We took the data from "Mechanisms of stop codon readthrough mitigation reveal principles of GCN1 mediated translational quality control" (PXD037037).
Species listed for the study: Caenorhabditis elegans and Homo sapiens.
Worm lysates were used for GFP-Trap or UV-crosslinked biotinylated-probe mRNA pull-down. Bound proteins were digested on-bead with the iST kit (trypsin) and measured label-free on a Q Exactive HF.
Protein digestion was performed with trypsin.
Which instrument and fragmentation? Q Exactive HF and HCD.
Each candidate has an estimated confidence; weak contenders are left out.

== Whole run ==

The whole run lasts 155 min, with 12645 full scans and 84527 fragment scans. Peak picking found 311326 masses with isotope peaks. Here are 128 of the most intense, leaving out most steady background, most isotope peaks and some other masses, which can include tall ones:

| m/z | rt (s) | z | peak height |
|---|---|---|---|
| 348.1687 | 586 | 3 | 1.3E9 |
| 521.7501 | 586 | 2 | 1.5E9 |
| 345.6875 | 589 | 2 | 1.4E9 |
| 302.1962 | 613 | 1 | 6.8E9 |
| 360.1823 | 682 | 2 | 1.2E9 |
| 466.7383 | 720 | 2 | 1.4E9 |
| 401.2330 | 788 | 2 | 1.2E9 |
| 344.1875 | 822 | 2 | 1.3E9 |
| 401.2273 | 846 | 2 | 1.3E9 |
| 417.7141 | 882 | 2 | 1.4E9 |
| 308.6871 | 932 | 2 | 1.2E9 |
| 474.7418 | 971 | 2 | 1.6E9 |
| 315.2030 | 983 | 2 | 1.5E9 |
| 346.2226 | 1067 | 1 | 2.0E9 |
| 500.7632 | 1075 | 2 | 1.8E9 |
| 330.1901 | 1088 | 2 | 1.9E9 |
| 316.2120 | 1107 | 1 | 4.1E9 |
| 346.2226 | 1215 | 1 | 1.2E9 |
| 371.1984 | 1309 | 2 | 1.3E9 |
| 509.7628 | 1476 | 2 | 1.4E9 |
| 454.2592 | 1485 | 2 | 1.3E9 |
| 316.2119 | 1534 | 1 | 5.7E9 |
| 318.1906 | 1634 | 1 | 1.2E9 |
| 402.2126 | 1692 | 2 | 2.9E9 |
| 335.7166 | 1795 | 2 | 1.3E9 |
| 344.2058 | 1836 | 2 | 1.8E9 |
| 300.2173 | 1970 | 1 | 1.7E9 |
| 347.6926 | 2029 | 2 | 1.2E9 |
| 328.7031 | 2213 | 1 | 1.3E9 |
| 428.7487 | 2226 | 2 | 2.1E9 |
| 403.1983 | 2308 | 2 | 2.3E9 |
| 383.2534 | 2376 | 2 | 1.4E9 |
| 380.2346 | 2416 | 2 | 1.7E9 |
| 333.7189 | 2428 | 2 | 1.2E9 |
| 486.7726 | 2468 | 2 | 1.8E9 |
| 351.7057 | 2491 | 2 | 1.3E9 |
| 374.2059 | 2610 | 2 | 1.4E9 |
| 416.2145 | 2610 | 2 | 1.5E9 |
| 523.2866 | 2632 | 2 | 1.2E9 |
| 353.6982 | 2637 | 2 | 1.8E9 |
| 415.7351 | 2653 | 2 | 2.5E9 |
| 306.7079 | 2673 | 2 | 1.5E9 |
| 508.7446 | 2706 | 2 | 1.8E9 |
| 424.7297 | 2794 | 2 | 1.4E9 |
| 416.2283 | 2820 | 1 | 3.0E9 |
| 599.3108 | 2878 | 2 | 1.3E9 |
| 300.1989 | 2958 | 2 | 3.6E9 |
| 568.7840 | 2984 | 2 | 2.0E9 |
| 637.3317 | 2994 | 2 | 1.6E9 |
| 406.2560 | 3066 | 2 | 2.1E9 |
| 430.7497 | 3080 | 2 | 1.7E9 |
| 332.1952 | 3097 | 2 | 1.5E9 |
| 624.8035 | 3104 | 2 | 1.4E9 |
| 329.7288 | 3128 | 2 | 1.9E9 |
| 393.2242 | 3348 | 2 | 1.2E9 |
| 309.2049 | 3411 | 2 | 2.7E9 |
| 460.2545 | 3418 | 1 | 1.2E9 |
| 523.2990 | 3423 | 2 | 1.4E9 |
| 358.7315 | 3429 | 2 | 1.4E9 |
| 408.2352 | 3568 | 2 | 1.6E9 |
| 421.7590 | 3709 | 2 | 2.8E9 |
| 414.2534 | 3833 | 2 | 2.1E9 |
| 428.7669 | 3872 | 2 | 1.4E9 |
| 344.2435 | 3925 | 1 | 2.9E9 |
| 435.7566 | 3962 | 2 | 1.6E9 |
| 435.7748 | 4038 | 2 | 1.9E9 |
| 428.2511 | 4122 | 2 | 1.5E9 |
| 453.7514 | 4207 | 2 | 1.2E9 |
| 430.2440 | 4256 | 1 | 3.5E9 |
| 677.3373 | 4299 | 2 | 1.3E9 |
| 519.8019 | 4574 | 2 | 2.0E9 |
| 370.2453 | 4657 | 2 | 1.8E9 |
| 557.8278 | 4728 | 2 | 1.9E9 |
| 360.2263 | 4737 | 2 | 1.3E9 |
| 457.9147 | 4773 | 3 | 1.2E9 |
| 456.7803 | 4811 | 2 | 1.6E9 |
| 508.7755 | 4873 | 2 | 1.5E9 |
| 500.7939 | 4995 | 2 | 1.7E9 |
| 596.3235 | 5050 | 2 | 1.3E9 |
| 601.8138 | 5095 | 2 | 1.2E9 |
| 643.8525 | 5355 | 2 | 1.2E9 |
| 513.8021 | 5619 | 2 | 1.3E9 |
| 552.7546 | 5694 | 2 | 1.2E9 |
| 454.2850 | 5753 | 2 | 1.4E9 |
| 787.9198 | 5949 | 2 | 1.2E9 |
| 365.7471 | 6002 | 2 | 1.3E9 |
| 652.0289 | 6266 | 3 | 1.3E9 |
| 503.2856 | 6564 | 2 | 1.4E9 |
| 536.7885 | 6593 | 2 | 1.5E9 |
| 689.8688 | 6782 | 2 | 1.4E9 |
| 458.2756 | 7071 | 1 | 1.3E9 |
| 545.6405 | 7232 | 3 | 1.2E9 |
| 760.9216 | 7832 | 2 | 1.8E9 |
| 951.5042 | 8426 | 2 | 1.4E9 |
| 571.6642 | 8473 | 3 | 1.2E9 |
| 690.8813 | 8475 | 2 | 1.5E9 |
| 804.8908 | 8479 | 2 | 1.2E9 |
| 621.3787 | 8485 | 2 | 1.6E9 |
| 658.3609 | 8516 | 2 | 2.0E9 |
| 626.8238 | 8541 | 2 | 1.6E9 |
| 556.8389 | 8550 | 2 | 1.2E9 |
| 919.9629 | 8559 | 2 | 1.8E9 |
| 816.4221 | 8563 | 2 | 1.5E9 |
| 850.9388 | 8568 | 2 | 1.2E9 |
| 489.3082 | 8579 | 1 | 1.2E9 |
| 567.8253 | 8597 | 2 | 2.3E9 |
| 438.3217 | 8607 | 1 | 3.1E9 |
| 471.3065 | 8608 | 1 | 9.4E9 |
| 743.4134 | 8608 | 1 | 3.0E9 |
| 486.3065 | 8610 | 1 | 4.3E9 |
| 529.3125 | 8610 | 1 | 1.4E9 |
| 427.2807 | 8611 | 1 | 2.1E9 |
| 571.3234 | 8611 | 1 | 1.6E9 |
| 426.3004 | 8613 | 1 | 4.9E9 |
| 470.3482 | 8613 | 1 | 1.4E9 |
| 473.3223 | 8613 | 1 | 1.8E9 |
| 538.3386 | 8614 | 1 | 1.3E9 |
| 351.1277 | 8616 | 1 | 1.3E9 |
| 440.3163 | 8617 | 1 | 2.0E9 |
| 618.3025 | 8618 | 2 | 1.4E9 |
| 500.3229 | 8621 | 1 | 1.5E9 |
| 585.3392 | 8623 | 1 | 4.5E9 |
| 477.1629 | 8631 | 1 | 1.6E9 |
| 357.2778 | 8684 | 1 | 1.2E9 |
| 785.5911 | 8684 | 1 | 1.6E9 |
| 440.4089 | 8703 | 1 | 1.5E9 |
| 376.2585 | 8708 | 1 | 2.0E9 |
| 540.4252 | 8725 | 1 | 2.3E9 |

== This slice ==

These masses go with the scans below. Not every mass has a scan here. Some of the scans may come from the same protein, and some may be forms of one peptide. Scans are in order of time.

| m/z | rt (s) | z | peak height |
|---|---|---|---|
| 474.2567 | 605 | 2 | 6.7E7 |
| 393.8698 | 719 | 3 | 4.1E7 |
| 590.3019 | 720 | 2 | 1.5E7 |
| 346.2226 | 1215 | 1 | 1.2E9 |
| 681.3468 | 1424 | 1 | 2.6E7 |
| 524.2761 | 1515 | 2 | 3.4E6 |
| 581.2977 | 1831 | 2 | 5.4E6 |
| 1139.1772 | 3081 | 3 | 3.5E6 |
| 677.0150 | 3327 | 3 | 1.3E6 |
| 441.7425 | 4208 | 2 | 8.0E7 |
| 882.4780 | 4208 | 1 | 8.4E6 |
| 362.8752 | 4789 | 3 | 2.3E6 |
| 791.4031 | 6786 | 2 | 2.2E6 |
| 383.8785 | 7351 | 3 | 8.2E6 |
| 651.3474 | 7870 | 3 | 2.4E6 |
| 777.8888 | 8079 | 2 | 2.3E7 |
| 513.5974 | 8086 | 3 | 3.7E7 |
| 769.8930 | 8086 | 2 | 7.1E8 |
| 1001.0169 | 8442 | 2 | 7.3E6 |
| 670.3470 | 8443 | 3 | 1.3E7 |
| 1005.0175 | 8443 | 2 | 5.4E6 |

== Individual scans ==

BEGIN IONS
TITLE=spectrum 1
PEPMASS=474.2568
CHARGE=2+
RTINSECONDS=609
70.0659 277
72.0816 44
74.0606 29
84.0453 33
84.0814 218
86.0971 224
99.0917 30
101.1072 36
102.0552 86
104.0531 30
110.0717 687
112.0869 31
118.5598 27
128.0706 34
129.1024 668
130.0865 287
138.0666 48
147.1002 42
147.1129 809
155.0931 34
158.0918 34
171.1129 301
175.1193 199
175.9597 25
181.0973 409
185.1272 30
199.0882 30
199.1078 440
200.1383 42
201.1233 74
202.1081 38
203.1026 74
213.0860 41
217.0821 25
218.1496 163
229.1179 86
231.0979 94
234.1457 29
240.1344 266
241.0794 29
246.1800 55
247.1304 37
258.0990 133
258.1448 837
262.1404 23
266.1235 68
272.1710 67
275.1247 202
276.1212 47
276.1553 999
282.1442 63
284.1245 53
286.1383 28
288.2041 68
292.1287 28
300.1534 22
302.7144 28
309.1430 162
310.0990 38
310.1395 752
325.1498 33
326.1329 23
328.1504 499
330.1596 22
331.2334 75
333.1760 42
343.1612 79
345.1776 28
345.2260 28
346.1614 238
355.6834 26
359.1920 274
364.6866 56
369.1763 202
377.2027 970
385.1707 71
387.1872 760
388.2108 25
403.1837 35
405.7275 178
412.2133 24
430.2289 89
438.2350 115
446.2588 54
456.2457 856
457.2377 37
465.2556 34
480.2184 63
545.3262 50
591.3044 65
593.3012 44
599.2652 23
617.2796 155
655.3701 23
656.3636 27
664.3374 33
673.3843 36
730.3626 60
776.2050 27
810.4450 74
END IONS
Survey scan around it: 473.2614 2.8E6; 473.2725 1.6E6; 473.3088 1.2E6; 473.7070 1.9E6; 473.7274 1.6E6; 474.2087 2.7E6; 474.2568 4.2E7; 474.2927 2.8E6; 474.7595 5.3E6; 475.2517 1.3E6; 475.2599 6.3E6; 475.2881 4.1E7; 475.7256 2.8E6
Sequence: HHQVDLAK (99%)
Ion assignments: 72.0816 (immonium V), 84.0453 (immonium Q-NH3), 84.0814 (immonium K-NH3), 86.0971 (immonium L/I), 101.1072 (immonium K), 110.0717 (immonium H), 129.1024 (y1-H2O), 130.0865 (y1-NH3), 147.1129 (y1), 200.1383 (y2-H2O), 201.1233 (y2-NH3), 218.1496 (y2), 247.1304 (a2), 275.1247 (b2), 300.1534 (int DLA), 309.1430 (b5²⁺), 331.2334 (y3), 343.1612 (int QVD), 385.1707 (b3-H2O), 403.1837 (b3), 405.7275 (y7²⁺), 446.2588 (y4), 456.2457 (int QVDL), 465.2556 (precursor-H2O²⁺), 480.2184 (int HQVD), 545.3262 (y5), 599.2652 (b5-H2O), 617.2796 (b5), 655.3701 (y6-H2O), 656.3636 (y6-NH3), 673.3843 (y6), 730.3626 (b6), 810.4450 (y7)

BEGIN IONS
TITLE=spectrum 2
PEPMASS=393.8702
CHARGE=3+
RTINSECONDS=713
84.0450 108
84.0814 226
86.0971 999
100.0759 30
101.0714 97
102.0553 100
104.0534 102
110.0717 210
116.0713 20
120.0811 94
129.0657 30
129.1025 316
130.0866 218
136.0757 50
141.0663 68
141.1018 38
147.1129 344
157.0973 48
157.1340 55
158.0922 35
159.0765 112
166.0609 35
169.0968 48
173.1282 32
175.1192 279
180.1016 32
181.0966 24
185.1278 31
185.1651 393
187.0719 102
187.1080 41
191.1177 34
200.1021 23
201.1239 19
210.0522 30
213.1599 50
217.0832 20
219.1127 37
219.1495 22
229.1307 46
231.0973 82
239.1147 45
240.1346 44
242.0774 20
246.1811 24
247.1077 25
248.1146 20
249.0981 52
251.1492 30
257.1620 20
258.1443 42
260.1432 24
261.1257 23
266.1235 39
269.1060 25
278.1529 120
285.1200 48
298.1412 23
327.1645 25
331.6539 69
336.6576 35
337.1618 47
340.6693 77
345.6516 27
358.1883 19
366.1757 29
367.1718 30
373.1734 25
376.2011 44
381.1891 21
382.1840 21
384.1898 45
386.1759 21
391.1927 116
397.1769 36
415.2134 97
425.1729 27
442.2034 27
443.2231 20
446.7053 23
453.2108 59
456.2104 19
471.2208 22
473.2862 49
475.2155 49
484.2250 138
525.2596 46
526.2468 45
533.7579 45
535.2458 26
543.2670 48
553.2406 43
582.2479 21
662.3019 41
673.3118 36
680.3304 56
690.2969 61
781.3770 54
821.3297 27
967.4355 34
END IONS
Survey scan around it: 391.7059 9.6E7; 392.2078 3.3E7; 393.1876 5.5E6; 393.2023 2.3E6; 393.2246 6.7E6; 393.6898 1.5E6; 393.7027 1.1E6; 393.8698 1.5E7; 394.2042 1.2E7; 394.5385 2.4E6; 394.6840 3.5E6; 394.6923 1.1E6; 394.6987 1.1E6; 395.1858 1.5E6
Sequence: LVGETHQHMK (99%)
Ion assignments: 84.0450 (immonium E-H2O), 84.0814 (immonium K-NH3), 86.0971 (immonium L/I), 101.0714 (immonium Q), 102.0553 (immonium E), 104.0534 (immonium M), 110.0717 (immonium H), 129.1025 (y1-H2O), 130.0866 (y1-NH3), 147.1129 (y1), 157.0973 (int VG), 159.0765 (int GE-CO), 185.1651 (a2), 187.0719 (int GE), 213.1599 (b2), 231.0973 (int ET), 239.1147 (int TH), 260.1432 (y2-H2O), 261.1257 (y2-NH3), 266.1235 (int HQ), 269.1060 (int HM), 278.1529 (y2), 340.6693 (y5²⁺), 367.1718 (int THQ), 382.1840 (y6-H2O²⁺), 391.1927 (y6²⁺), 415.2134 (y3), 446.7053 (y7-H2O²⁺), 475.2155 (y8-H2O²⁺), 484.2250 (y8²⁺), 525.2596 (y4-H2O), 526.2468 (y4-NH3), 533.7579 (y9²⁺), 543.2670 (y4), 680.3304 (y5), 781.3770 (y6), 967.4355 (y8)

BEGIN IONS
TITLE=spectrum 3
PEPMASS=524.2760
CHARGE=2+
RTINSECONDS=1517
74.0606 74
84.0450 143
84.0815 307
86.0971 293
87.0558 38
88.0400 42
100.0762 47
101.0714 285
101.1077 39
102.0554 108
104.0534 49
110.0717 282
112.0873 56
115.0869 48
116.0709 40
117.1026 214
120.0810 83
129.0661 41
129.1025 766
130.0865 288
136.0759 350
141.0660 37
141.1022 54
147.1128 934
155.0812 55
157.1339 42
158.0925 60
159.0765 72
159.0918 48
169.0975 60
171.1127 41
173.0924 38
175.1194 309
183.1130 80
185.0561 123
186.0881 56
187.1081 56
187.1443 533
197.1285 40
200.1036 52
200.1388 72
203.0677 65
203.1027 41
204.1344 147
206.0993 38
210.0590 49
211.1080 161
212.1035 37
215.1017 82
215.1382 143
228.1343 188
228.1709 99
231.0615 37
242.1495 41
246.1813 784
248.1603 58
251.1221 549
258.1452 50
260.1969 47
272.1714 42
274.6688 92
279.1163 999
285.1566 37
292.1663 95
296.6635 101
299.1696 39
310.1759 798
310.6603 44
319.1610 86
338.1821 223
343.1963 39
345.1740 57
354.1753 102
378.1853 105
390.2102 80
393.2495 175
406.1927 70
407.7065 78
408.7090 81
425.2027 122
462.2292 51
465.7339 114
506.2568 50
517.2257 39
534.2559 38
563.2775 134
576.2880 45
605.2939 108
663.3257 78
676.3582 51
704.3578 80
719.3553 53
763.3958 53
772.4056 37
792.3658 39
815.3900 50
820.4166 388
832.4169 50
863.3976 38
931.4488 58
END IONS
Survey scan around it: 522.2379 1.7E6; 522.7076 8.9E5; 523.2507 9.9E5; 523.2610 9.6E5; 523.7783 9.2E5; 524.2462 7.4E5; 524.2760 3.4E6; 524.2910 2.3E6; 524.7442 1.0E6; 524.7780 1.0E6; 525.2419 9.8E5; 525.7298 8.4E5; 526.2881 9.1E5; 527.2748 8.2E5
Sequence: VQGSITATDR (90%)
Ion assignments: 74.0606 (immonium T), 84.0450 (immonium Q-NH3), 86.0971 (immonium L/I), 88.0400 (immonium D), 101.0714 (immonium Q), 112.0873 (immonium R-NH3), 158.0925 (y1-NH3), 175.1194 (y1), 200.1388 (a2), 211.1080 (b2-NH3), 228.1343 (b2), 285.1566 (b3), 354.1753 (b4-H2O), 462.2292 (y4), 465.7339 (y9-H2O²⁺), 563.2775 (y5), 676.3582 (y6), 763.3958 (y7), 820.4166 (y8), 931.4488 (y9-NH3)

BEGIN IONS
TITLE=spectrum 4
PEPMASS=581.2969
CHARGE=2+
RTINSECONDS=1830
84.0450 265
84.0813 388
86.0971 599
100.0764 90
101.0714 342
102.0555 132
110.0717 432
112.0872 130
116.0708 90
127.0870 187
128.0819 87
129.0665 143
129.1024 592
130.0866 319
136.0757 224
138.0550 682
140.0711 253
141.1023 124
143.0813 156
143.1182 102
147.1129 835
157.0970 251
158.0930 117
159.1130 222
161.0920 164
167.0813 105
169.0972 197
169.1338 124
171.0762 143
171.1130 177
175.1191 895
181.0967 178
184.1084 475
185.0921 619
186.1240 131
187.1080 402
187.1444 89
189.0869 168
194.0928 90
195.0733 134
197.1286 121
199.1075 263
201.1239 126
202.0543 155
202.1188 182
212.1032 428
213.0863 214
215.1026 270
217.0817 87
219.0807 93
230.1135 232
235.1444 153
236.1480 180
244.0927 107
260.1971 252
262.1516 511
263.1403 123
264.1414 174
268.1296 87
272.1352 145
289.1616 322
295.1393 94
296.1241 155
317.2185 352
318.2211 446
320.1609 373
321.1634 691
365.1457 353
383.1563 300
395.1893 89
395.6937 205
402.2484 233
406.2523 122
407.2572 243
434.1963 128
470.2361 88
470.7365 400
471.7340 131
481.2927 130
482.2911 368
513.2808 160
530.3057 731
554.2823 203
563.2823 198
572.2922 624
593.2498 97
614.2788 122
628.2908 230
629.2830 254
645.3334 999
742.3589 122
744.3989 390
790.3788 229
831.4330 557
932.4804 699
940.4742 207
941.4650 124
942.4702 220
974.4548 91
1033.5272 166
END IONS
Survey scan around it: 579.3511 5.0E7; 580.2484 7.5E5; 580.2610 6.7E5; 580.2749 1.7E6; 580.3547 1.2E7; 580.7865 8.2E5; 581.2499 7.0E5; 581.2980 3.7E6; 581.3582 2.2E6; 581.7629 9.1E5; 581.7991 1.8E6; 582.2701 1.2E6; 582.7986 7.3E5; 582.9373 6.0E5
Sequence: QTTSVDQINR (99%)
Ion assignments: 84.0450 (immonium Q-NH3), 86.0971 (immonium L/I), 101.0714 (a1), 112.0872 (immonium R-NH3), 158.0930 (y1-NH3), 175.1191 (y1), 202.1188 (a2), 212.1032 (b2-H2O), 213.0863 (b2-NH3), 230.1135 (b2), 272.1352 (y2-NH3), 289.1616 (y2), 402.2484 (y3), 513.2808 (y4-NH3), 530.3057 (y4), 572.2922 (precursor-H2O²⁺), 614.2788 (b6-H2O), 645.3334 (y5), 744.3989 (y6), 831.4330 (y7), 932.4804 (y8), 1033.5272 (y9)

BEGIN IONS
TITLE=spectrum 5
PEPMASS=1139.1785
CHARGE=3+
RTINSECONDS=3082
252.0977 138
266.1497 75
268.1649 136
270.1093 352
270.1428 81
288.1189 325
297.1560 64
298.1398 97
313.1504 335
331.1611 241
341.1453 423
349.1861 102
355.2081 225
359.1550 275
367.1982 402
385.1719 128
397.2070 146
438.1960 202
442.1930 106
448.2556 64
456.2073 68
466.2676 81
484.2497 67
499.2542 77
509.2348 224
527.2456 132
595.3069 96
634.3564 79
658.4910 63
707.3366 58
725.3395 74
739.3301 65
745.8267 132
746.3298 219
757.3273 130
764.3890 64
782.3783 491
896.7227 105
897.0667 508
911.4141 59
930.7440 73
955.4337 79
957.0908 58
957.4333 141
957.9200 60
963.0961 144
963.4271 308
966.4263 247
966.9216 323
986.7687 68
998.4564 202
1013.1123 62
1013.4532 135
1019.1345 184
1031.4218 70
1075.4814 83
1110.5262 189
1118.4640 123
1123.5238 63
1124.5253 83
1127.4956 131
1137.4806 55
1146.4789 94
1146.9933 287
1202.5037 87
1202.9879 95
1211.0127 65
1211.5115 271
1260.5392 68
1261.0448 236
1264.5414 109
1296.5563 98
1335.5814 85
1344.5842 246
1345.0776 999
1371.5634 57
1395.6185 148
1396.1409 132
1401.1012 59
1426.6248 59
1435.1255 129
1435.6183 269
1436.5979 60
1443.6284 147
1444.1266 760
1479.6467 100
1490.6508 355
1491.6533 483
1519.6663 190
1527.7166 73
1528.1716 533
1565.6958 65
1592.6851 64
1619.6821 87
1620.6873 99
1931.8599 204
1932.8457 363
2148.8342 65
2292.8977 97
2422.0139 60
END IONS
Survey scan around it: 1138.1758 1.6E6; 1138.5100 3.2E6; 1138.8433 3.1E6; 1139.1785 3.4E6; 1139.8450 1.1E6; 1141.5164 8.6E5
Sequence: no confident match

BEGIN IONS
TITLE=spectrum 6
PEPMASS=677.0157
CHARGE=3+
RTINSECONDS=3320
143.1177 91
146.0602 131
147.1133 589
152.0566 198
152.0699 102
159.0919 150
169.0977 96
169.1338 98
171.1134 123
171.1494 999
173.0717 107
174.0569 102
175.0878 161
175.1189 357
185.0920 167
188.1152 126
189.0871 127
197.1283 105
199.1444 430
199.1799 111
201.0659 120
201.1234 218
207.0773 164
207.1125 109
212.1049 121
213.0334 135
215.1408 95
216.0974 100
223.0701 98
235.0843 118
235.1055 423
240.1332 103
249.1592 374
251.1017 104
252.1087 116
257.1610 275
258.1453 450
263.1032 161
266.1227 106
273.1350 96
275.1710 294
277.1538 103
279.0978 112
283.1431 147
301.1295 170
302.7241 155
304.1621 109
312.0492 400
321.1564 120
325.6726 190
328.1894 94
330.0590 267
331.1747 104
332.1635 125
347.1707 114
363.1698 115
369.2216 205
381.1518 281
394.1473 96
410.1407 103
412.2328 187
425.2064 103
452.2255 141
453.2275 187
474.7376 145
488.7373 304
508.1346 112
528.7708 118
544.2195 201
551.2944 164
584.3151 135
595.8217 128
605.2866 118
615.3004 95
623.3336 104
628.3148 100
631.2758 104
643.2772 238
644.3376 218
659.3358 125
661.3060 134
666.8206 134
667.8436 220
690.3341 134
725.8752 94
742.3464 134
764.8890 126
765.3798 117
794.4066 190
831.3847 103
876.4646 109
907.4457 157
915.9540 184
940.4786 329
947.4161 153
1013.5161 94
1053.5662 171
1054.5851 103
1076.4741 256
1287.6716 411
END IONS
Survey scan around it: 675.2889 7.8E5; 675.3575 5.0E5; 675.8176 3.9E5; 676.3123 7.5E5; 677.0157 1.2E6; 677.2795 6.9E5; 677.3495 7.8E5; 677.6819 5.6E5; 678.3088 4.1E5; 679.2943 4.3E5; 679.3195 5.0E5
Sequence: VVENHYPHLNELTAHQK (99%)
Ion assignments: 147.1133 (y1), 171.1494 (a2), 199.1444 (b2), 257.1610 (y2-H2O), 258.1453 (y2-NH3), 275.1710 (y2), 328.1894 (b3), 363.1698 (b6-NH3²⁺), 381.1518 (int ENH), 412.2328 (y3), 425.2064 (b4-NH3), 488.7373 (b8²⁺), 544.2195 (int ENHY), 584.3151 (y5), 595.8217 (y10²⁺), 644.3376 (y11²⁺), 666.8206 (b11²⁺), 725.8752 (y12²⁺), 742.3464 (b6), 764.8890 (b13-H2O²⁺), 765.3798 (b13-NH3²⁺), 794.4066 (y13²⁺), 907.4457 (y15-NH3²⁺), 915.9540 (y15²⁺), 940.4786 (y8), 1053.5662 (y9), 1287.6716 (y11)

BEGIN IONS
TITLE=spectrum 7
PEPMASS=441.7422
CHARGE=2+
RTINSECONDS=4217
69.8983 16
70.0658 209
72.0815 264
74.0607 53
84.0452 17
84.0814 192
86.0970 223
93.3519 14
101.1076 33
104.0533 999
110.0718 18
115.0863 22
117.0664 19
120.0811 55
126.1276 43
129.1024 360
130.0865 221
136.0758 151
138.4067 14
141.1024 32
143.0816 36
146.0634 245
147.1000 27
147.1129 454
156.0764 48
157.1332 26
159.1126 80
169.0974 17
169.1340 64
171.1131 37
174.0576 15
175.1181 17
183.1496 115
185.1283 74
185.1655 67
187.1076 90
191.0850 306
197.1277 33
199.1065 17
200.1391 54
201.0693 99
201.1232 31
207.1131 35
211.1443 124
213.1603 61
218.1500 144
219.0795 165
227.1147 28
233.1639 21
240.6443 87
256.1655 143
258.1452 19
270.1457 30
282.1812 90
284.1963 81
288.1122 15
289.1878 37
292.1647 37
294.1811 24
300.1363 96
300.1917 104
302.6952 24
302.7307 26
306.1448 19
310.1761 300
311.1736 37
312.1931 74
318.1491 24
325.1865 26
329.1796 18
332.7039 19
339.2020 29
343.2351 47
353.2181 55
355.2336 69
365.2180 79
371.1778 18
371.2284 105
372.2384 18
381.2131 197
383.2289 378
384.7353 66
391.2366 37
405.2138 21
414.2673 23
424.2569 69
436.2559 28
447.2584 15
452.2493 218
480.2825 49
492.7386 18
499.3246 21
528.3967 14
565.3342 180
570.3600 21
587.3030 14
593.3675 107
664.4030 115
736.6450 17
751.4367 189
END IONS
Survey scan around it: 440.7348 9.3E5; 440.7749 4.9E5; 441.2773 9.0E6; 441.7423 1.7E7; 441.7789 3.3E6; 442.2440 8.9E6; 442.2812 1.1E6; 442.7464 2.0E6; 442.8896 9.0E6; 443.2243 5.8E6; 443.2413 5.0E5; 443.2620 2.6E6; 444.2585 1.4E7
Sequence: MSVLAAYK (99%)
Ion assignments: 72.0815 (immonium V), 84.0814 (immonium K-NH3), 86.0970 (immonium L/I), 101.1076 (immonium K), 104.0533 (immonium M), 115.0863 (int AA-CO), 129.1024 (y1-H2O), 130.0865 (y1-NH3), 136.0758 (immonium Y), 143.0816 (int AA), 147.1129 (y1), 157.1332 (int LA-CO), 159.1126 (int SV-CO), 169.0974 (int SV-H2O), 185.1283 (int LA), 185.1655 (int VL-CO), 187.1076 (int SV), 191.0850 (a2), 201.0693 (b2-H2O), 213.1603 (int VL), 219.0795 (b2), 256.1655 (int LAA), 282.1812 (int SVL-H2O), 284.1963 (int VLA), 292.1647 (y2-H2O), 300.1363 (b3-H2O), 300.1917 (int SVL), 306.1448 (int AAY), 310.1761 (y2), 318.1491 (b3), 332.7039 (y6²⁺), 355.2336 (int VLAA), 371.2284 (int SVLA), 381.2131 (y3), 452.2493 (y4), 565.3342 (y5), 664.4030 (y6), 751.4367 (y7)

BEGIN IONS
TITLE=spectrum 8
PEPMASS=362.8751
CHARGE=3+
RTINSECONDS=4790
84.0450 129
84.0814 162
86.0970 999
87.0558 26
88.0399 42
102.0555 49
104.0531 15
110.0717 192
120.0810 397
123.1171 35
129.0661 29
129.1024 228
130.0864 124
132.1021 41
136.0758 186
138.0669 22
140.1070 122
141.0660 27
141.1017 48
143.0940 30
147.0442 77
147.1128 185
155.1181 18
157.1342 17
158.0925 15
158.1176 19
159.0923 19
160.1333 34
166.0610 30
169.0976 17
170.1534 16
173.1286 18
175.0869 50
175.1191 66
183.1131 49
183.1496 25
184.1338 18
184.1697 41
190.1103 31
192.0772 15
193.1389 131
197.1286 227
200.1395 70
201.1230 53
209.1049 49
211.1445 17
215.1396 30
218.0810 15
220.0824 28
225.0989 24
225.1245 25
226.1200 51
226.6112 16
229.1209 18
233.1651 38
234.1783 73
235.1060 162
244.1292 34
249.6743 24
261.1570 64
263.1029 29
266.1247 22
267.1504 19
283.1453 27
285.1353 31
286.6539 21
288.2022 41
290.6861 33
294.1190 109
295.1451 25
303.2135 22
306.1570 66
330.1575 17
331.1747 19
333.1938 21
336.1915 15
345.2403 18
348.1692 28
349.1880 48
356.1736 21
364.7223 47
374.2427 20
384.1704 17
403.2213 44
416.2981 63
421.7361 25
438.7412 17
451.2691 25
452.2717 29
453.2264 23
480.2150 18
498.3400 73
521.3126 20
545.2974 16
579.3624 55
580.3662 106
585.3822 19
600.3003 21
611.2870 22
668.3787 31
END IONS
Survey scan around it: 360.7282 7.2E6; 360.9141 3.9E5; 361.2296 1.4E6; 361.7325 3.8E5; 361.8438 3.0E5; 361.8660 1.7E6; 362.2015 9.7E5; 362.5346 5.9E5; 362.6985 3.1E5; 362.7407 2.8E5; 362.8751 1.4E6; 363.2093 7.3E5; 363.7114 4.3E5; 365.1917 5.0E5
Sequence: LPAHFFINK (99%)
Ion assignments: 84.0814 (immonium K-NH3), 86.0970 (immonium L/I), 87.0558 (immonium N), 110.0717 (immonium H), 120.0810 (immonium F), 129.1024 (y1-H2O), 130.0864 (y1-NH3), 147.1128 (y1), 183.1496 (a2), 211.1445 (b2), 244.1292 (y2-NH3), 261.1570 (y2), 306.1570 (int PAH), 356.1736 (int AHF), 374.2427 (y3), 403.2213 (y6²⁺), 438.7412 (y7²⁺), 453.2264 (int PAHF), 521.3126 (y4), 668.3787 (y5)

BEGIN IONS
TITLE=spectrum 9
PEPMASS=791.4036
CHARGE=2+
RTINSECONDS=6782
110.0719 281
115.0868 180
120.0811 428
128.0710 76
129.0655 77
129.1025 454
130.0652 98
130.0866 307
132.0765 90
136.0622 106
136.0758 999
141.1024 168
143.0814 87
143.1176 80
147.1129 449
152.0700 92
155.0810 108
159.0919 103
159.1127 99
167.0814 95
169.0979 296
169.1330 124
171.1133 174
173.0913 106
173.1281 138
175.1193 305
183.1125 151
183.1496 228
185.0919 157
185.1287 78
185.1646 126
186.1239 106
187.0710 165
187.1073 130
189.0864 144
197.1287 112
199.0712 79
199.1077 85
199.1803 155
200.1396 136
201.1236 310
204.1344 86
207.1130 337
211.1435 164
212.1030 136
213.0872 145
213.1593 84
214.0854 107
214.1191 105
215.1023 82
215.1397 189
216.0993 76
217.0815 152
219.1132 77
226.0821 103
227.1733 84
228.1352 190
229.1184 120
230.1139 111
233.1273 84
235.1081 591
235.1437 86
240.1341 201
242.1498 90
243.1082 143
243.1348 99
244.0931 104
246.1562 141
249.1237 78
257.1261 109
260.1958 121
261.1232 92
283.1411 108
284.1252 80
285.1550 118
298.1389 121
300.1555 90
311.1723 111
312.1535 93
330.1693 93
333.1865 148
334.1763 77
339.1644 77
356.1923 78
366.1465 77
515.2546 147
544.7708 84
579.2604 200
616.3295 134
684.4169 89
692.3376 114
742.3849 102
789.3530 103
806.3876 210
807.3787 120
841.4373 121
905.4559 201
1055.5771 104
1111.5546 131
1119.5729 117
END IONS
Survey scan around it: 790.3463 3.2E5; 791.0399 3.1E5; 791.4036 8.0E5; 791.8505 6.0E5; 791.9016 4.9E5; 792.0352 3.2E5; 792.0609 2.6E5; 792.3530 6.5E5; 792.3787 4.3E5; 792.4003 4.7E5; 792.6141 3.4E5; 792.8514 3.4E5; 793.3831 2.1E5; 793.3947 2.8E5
Sequence: YAVETLVNLGM(+15.99)NNK (99%)
Ion assignments: 129.1025 (y1-H2O), 130.0866 (y1-NH3), 136.0758 (immonium Y), 147.1129 (y1), 207.1130 (a2), 235.1081 (b2), 285.1550 (int NLG), 300.1555 (int AVE), 334.1763 (b3), 515.2546 (y5-CH4SO), 579.2604 (y5), 692.3376 (y6), 742.3849 (y7-CH4SO), 789.3530 (y7-NH3), 806.3876 (y7), 905.4559 (y8), 1119.5729 (y10)

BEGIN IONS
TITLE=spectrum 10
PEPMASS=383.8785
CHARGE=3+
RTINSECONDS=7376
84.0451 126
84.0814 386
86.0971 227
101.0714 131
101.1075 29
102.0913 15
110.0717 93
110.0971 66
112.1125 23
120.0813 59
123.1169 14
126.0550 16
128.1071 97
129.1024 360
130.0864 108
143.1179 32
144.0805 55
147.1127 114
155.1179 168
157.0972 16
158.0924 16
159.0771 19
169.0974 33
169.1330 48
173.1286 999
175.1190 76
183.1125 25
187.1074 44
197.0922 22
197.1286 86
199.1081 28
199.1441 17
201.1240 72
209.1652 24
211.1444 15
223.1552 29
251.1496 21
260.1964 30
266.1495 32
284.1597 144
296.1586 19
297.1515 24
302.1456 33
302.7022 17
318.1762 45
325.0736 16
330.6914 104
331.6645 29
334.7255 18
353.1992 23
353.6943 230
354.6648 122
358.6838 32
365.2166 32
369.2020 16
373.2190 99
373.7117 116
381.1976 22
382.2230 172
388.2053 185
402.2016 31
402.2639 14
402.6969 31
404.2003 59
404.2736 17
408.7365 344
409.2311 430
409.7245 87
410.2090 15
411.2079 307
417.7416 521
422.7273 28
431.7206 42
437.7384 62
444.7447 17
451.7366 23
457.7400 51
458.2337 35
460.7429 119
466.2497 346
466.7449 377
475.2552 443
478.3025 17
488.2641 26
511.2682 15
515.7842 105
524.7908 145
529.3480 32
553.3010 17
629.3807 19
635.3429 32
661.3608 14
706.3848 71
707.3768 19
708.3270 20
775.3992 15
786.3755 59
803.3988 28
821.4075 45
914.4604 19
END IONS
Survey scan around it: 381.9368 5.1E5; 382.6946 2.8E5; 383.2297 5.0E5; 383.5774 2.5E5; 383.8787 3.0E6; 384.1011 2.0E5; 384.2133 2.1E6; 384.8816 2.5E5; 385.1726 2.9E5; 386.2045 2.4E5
Sequence: KEEKNSSSLK (25%)
Ion assignments: 84.0451 (immonium E-H2O), 84.0814 (immonium K-NH3), 86.0971 (immonium L/I), 101.1075 (a1), 129.1024 (y1-H2O), 130.0864 (y1-NH3), 147.1127 (y1), 260.1964 (y2), 318.1762 (y6²⁺), 358.6838 (b6²⁺), 373.2190 (y7-H2O²⁺), 373.7117 (y7-NH3²⁺), 382.2230 (y7²⁺), 402.2016 (b7²⁺), 437.7384 (y8-H2O²⁺), 511.2682 (y9²⁺), 635.3429 (y6), 775.3992 (a7), 786.3755 (b7-NH3), 803.3988 (b7)

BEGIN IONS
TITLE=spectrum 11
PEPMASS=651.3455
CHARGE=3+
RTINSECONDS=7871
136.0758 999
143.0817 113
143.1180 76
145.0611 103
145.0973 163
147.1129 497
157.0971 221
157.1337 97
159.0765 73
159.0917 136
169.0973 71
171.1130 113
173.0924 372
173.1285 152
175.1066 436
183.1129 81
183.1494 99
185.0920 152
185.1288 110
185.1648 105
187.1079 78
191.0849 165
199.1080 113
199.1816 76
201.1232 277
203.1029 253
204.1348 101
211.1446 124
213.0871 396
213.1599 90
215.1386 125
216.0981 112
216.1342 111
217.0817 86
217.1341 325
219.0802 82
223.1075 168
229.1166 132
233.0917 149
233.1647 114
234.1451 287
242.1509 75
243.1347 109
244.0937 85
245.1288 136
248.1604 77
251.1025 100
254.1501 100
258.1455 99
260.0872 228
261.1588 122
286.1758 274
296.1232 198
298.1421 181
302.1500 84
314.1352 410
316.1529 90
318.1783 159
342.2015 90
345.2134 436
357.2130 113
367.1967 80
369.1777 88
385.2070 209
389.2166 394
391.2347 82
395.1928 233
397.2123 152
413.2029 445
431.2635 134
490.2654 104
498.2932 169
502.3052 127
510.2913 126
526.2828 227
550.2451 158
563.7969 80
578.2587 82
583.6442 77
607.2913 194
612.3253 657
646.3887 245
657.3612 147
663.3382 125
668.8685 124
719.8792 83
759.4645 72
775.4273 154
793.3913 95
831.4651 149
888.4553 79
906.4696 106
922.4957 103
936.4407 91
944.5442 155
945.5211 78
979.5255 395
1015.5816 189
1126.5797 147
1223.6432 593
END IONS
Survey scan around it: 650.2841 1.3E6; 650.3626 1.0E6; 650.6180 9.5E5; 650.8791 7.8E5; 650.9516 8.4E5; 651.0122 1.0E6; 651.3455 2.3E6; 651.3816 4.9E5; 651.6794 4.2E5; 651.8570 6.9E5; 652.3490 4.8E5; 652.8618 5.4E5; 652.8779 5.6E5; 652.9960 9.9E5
Sequence: TTPDTVIPFGFESKIGGGK at M+1 (99%)
Ion assignments: 147.1129 (y1), 175.1066 (a2), 185.0920 (b2-H2O), 187.1079 (y2-NH3), 203.1029 (b2), 204.1348 (y2), 216.1342 (y5²⁺), 261.1588 (y3), 296.1232 (int TPD-H2O), 298.1421 (int DTV-H2O), 302.1500 (int PFG), 314.1352 (int TPD), 316.1529 (int DTV), 318.1783 (y4), 413.2029 (int PDTV), 431.2635 (y5), 490.2654 (y10²⁺), 563.7969 (y11²⁺), 578.2587 (int PFGFE), 583.6442 (y17³⁺), 612.3253 (y12²⁺), 646.3887 (y7), 668.8685 (y13²⁺), 775.4273 (y8), 922.4957 (y9), 979.5255 (y10), 1126.5797 (y11), 1223.6432 (y12)

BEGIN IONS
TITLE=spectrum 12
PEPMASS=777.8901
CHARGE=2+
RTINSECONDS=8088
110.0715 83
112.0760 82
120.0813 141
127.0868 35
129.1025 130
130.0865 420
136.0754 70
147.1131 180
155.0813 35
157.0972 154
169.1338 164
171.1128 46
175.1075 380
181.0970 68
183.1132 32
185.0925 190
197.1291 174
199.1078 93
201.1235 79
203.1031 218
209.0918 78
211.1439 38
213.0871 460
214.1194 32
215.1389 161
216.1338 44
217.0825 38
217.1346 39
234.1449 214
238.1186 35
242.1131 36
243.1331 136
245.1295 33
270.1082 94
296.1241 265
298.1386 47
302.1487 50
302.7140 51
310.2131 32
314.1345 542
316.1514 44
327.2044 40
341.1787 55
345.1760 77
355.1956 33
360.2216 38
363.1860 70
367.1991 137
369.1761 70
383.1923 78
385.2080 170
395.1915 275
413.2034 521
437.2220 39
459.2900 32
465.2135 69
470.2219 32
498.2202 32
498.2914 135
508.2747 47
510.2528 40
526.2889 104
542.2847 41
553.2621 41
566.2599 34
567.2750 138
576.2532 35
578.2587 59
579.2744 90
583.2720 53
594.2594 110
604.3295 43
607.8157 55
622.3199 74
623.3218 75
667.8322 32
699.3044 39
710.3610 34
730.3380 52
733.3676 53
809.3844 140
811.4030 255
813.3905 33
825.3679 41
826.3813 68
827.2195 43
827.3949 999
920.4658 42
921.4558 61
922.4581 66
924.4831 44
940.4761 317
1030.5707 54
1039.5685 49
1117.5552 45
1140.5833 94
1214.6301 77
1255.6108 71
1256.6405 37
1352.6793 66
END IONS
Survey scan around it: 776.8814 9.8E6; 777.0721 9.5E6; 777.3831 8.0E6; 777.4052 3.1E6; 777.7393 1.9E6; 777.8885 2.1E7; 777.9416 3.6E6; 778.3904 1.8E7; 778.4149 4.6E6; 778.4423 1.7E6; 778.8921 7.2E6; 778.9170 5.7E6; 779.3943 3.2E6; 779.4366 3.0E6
Sequence: TTPDTVIP(+15.99)FGFESK (45%)
Ion assignments: 120.0813 (immonium F), 129.1025 (y1-H2O), 130.0865 (y1-NH3), 147.1131 (y1), 175.1075 (a2), 185.0925 (b2-H2O), 203.1031 (b2), 216.1338 (y2-H2O), 234.1449 (y2), 296.1241 (int TPD-H2O), 298.1386 (int DTV-H2O), 314.1345 (int TPD), 316.1514 (int DTV), 345.1760 (y3-H2O), 363.1860 (y3), 413.2034 (int PDTV), 465.2135 (int P(+15.99)FGF), 498.2202 (b5-H2O), 510.2528 (y4), 526.2889 (int PDTVI), 567.2750 (y5), 594.2594 (int P(+15.99)FGFE), 667.8322 (y12-H2O²⁺), 710.3610 (b7-H2O), 809.3844 (y7-H2O), 827.3949 (y7), 922.4581 (y8-H2O), 940.4761 (y8), 1140.5833 (y10), 1255.6108 (y11), 1352.6793 (y12)

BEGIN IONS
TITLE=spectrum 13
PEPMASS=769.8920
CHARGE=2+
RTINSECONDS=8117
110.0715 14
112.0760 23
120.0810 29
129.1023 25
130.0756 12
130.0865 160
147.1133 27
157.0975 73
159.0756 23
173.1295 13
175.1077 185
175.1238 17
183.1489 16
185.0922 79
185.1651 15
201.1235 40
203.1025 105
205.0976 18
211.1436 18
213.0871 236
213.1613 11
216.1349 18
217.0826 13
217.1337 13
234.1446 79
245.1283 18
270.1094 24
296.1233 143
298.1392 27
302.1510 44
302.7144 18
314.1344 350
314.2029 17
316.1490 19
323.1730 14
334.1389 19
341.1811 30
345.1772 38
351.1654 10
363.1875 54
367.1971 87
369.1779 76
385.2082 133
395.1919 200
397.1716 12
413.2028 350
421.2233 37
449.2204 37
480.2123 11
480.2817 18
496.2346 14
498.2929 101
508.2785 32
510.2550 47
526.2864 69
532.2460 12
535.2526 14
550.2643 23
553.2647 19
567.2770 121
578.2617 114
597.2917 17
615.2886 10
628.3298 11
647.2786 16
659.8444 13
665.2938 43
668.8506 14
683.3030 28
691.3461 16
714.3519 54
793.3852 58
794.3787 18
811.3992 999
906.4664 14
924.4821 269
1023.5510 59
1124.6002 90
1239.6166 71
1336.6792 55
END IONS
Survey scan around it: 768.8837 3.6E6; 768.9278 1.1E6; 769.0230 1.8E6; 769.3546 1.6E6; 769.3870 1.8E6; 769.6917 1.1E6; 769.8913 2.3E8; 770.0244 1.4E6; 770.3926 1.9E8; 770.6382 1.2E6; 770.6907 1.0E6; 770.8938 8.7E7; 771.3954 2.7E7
Sequence: TTPDTVIPFGFESK (99%)
Ion assignments: 120.0810 (immonium F), 129.1023 (y1-H2O), 130.0865 (y1-NH3), 147.1133 (y1), 173.1295 (int TV-CO), 175.1077 (a2), 183.1489 (int IP-CO), 185.0922 (b2-H2O), 185.1651 (int VI-CO), 201.1235 (int TV), 203.1025 (b2), 205.0976 (int FG), 211.1436 (int IP), 213.0871 (int PD), 213.1613 (int VI), 216.1349 (y2-H2O), 217.0826 (int DT), 217.1337 (int PF-CO), 234.1446 (y2), 245.1283 (int PF), 296.1233 (int TPD-H2O), 298.1392 (int DTV-H2O), 302.1510 (int PFG), 314.1344 (int TPD), 316.1490 (int DTV), 334.1389 (int GFE), 345.1772 (y3-H2O), 363.1875 (y3), 397.1716 (b4-H2O), 413.2028 (int PDTV), 449.2204 (int PFGF), 510.2550 (y4), 526.2864 (int PDTVI), 567.2770 (y5), 578.2617 (int PFGFE), 597.2917 (b6-H2O), 665.2938 (int PFGFES), 714.3519 (y6), 793.3852 (y7-H2O), 794.3787 (y7-NH3), 811.3992 (y7), 906.4664 (y8-H2O), 924.4821 (y8), 1023.5510 (y9), 1124.6002 (y10), 1239.6166 (y11), 1336.6792 (y12)

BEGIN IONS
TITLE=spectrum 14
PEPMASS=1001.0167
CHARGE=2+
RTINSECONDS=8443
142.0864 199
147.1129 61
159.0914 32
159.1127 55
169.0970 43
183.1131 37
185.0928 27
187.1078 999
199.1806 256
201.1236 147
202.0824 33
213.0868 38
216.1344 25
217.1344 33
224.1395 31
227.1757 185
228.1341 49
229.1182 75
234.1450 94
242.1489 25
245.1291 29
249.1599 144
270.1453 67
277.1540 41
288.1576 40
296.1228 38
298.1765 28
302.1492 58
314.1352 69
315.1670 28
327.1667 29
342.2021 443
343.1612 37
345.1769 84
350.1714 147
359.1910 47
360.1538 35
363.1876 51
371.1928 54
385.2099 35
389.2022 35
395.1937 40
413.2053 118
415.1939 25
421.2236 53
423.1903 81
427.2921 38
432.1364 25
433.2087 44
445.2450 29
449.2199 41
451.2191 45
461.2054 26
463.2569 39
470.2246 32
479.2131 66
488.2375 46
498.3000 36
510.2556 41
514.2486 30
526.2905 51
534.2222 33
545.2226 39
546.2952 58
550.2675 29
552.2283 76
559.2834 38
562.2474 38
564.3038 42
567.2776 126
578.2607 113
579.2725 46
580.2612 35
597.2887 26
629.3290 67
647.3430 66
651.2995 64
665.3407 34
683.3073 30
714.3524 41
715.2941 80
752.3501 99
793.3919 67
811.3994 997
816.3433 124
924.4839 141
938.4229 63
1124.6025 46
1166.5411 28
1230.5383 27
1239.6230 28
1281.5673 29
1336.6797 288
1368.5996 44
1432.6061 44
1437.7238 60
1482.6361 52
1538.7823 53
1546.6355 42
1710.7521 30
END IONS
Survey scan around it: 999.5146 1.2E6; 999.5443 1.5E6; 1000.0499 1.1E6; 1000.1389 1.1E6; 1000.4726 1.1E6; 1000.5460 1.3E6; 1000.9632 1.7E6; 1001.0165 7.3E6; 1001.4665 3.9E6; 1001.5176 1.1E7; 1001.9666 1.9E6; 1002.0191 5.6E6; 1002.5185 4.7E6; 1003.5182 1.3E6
Against scan 13, this peptide measures about 462.25 Da heavier. Recurring here: that scan's y4, y5, y6, y7, y8, y10, y11 and y12.
Sequence: LYK(+58.01)TTPDTVIPFGFESK (75%)
Ion assignments: 147.1129 (y1), 216.1344 (y2-H2O), 234.1450 (y2), 249.1599 (a2), 277.1540 (b2), 296.1228 (int TPD-H2O), 302.1492 (int PFG), 314.1352 (int TPD), 345.1769 (y3-H2O), 363.1876 (y3), 371.1928 (int K(+58.01)TT-H2O), 389.2022 (int K(+58.01)TT), 413.2053 (int PDTV), 433.2087 (int YK(+58.01)T-H2O), 445.2450 (b3-H2O), 449.2199 (int PFGF), 451.2191 (int YK(+58.01)T), 463.2569 (b3), 510.2556 (y4), 526.2905 (int PDTVI), 546.2952 (b4-H2O), 564.3038 (b4), 567.2776 (y5), 578.2607 (int PFGFE), 647.3430 (b5-H2O), 714.3524 (y6), 793.3919 (y7-H2O), 811.3994 (y7), 924.4839 (y8), 1124.6025 (y10), 1239.6230 (y11), 1336.6797 (y12), 1437.7238 (y13), 1538.7823 (y14)

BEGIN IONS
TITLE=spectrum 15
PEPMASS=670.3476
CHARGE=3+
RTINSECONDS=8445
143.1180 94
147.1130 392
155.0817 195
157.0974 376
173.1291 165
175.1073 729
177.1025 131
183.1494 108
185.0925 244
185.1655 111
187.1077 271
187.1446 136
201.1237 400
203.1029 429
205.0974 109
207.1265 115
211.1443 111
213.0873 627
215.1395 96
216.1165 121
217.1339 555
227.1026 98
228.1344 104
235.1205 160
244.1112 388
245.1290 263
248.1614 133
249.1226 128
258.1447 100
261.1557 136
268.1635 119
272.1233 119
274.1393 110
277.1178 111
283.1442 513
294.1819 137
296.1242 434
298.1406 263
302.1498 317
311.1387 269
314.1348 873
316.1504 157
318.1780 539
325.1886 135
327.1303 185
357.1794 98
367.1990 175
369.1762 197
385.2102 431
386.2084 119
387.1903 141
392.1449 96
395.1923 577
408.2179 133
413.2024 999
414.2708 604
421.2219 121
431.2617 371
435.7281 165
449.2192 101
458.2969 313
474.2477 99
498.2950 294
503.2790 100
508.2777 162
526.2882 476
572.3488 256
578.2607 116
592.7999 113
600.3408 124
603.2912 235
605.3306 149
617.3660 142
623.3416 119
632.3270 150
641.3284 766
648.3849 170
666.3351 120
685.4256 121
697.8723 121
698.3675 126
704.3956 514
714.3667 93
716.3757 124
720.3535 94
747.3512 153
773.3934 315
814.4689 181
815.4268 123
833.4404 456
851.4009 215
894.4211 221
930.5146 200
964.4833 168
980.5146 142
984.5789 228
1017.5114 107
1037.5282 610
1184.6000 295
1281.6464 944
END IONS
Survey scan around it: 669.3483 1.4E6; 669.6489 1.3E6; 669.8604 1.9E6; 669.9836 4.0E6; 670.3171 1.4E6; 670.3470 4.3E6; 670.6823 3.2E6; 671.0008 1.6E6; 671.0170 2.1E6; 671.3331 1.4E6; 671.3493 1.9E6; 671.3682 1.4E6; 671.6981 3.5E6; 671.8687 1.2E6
Against scan 13, the neutral mass is about 470.25 Da heavier. Shared peaks include that scan's b2 and y1. Moved by the same mass: scan 13's y2 to 704.3956 (y7 here), y3 to 833.4404 (y8 here), y4 to 980.5146 (y9 here), y5 to 1037.5282 (y10 here), y6 to 1184.6000 (y11 here).
Sequence: TTPDTVIPFGFESK(+58.01)IGGGK (75%)
Ion assignments: 147.1130 (y1), 175.1073 (a2), 185.0925 (b2-H2O), 187.1077 (y2-NH3), 203.1029 (b2), 228.1344 (int IGG), 261.1557 (y3), 296.1242 (int TPD-H2O), 298.1406 (int DTV-H2O), 302.1498 (int PFG), 314.1348 (int TPD), 316.1504 (int DTV), 318.1780 (y4), 408.2179 (y8-H2O²⁺), 413.2024 (int PDTV), 431.2617 (y5), 449.2192 (int PFGF), 526.2882 (int PDTVI), 578.2607 (int PFGFE), 592.7999 (y11²⁺), 600.3408 (y6-NH3), 617.3660 (y6), 623.3416 (int PDTVIP), 632.3270 (y12-H2O²⁺), 641.3284 (y12²⁺), 697.8723 (y13²⁺), 698.3675 (y13²⁺+i), 704.3956 (y7), 815.4268 (y8-H2O), 833.4404 (y8), 980.5146 (y9), 1037.5282 (y10), 1184.6000 (y11), 1281.6464 (y12)

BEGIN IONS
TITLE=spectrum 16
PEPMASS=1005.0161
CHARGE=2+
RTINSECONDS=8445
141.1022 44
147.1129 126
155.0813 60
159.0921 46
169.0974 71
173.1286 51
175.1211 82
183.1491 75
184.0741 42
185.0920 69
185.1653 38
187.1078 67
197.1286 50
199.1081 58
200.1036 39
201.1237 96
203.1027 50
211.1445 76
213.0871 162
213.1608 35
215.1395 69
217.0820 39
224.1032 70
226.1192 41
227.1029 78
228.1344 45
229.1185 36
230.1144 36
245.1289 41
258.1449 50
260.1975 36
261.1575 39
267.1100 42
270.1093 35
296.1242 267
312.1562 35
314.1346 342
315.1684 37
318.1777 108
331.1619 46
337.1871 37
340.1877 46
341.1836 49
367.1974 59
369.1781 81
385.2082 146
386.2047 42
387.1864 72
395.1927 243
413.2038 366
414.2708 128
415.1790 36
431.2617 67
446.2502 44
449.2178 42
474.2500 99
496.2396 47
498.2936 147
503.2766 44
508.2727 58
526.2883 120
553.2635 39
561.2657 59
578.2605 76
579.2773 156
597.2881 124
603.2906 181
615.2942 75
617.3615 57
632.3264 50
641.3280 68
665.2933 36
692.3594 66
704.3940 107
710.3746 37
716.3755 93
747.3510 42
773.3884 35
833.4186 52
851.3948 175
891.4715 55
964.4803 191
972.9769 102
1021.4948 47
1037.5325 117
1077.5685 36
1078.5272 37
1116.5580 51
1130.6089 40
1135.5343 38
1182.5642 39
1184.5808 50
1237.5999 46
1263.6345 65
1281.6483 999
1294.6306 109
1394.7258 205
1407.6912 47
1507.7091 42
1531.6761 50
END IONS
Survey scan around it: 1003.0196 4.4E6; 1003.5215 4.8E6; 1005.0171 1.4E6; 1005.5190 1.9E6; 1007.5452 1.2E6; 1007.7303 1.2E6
Relative to scan 13, the neutral mass is about 470.25 Da heavier. Shared peaks include that scan's b2 and y1. Moved by the same mass: scan 13's y2 to 704.3940 (y7 here), y5 to 1037.5325 (y10 here), y7 to 1281.6483 (y12 here), y8 to 1394.7258 (y13 here).
Sequence: TTPDTVIPFGFESK(+58.01)IGGGK (75%)
Ion assignments: 147.1129 (y1), 185.0920 (b2-H2O), 187.1078 (y2-NH3), 203.1027 (b2), 228.1344 (int IGG), 261.1575 (y3), 296.1242 (int TPD-H2O), 314.1346 (int TPD), 318.1777 (y4), 387.1864 (a4), 413.2038 (int PDTV), 415.1790 (b4), 431.2617 (y5), 449.2178 (int PFGF), 526.2883 (int PDTVI), 578.2605 (int PFGFE), 597.2881 (b6-H2O), 615.2942 (b6), 617.3615 (y6), 632.3264 (y12-H2O²⁺), 641.3280 (y12²⁺), 665.2933 (int PFGFES), 704.3940 (y7), 710.3746 (b7-H2O), 1037.5325 (y10), 1263.6345 (y12-H2O), 1281.6483 (y12), 1394.7258 (y13)

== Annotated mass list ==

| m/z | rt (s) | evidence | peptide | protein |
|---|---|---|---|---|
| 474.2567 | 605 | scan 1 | HHQVDLAK | dars-1 |
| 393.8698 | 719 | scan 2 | LVGETHQHMK | nuo-3 |
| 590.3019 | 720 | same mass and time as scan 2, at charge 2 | LVGETHQHMK | nuo-3 |
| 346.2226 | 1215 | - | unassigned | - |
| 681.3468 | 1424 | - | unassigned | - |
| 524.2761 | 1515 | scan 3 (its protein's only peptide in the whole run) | VQGSITATDR | ubc-25 (rests on one peptide) |
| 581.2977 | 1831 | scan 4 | QTTSVDQINR | cgr-1 |
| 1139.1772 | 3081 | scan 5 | unassigned | - |
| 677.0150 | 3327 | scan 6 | VVENHYPHLNELTAHQK | cgr-1 |
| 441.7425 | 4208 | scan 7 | MSVLAAYK | nuo-3 |
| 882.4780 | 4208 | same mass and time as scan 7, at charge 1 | MSVLAAYK | nuo-3 |
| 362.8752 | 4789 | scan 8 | LPAHFFINK | fusm-2 |
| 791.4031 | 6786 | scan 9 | YAVETLVNLGM(+15.99)NNK | cgr-1 |
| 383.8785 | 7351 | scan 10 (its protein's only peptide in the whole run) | KEEKNSSSLK (only a guess) | chd-1, if the peptide is right (rests on one peptide) |
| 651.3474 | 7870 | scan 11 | TTPDTVIPFGFESKIGGGK at M+1 | rps-24 |
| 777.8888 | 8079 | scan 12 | TTPDTVIP(+15.99)FGFESK (only a guess) | rps-24, if the peptide is right |
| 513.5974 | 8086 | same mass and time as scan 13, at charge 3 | TTPDTVIPFGFESK | rps-24 |
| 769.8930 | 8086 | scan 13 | TTPDTVIPFGFESK | rps-24 |
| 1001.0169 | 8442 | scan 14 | LYK(+58.01)TTPDTVIPFGFESK (uncertain) | rps-24, if the peptide is right |
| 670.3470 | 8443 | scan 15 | TTPDTVIPFGFESK(+58.01)IGGGK (uncertain) | rps-24, if the peptide is right |
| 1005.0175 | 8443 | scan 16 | TTPDTVIPFGFESK(+58.01)IGGGK (uncertain) | rps-24, if the peptide is right |

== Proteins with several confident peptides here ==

- Scans 2 and 7: 2 peptides of NADH dehydrogenase [ubiquinone] 1 alpha subcomplex subunit 6 (nuo-3, O18236). These scans cover residues 32-39 and 85-94 of its 131 residues.
- Scans 4, 6 and 9: 3 peptides of CRAL-TRIO domain-containing protein (cgr-1, Q22824). These scans cover residues 2-18 and 64-87 of its 383 residues.
- Scans 11 and 13: 2 peptides of Small ribosomal subunit protein eS24 (rps-24, Q1XFY9). These scans cover residues 50-68 of its 131 residues. Scans 12, 14, 15 and 16 may belong here too.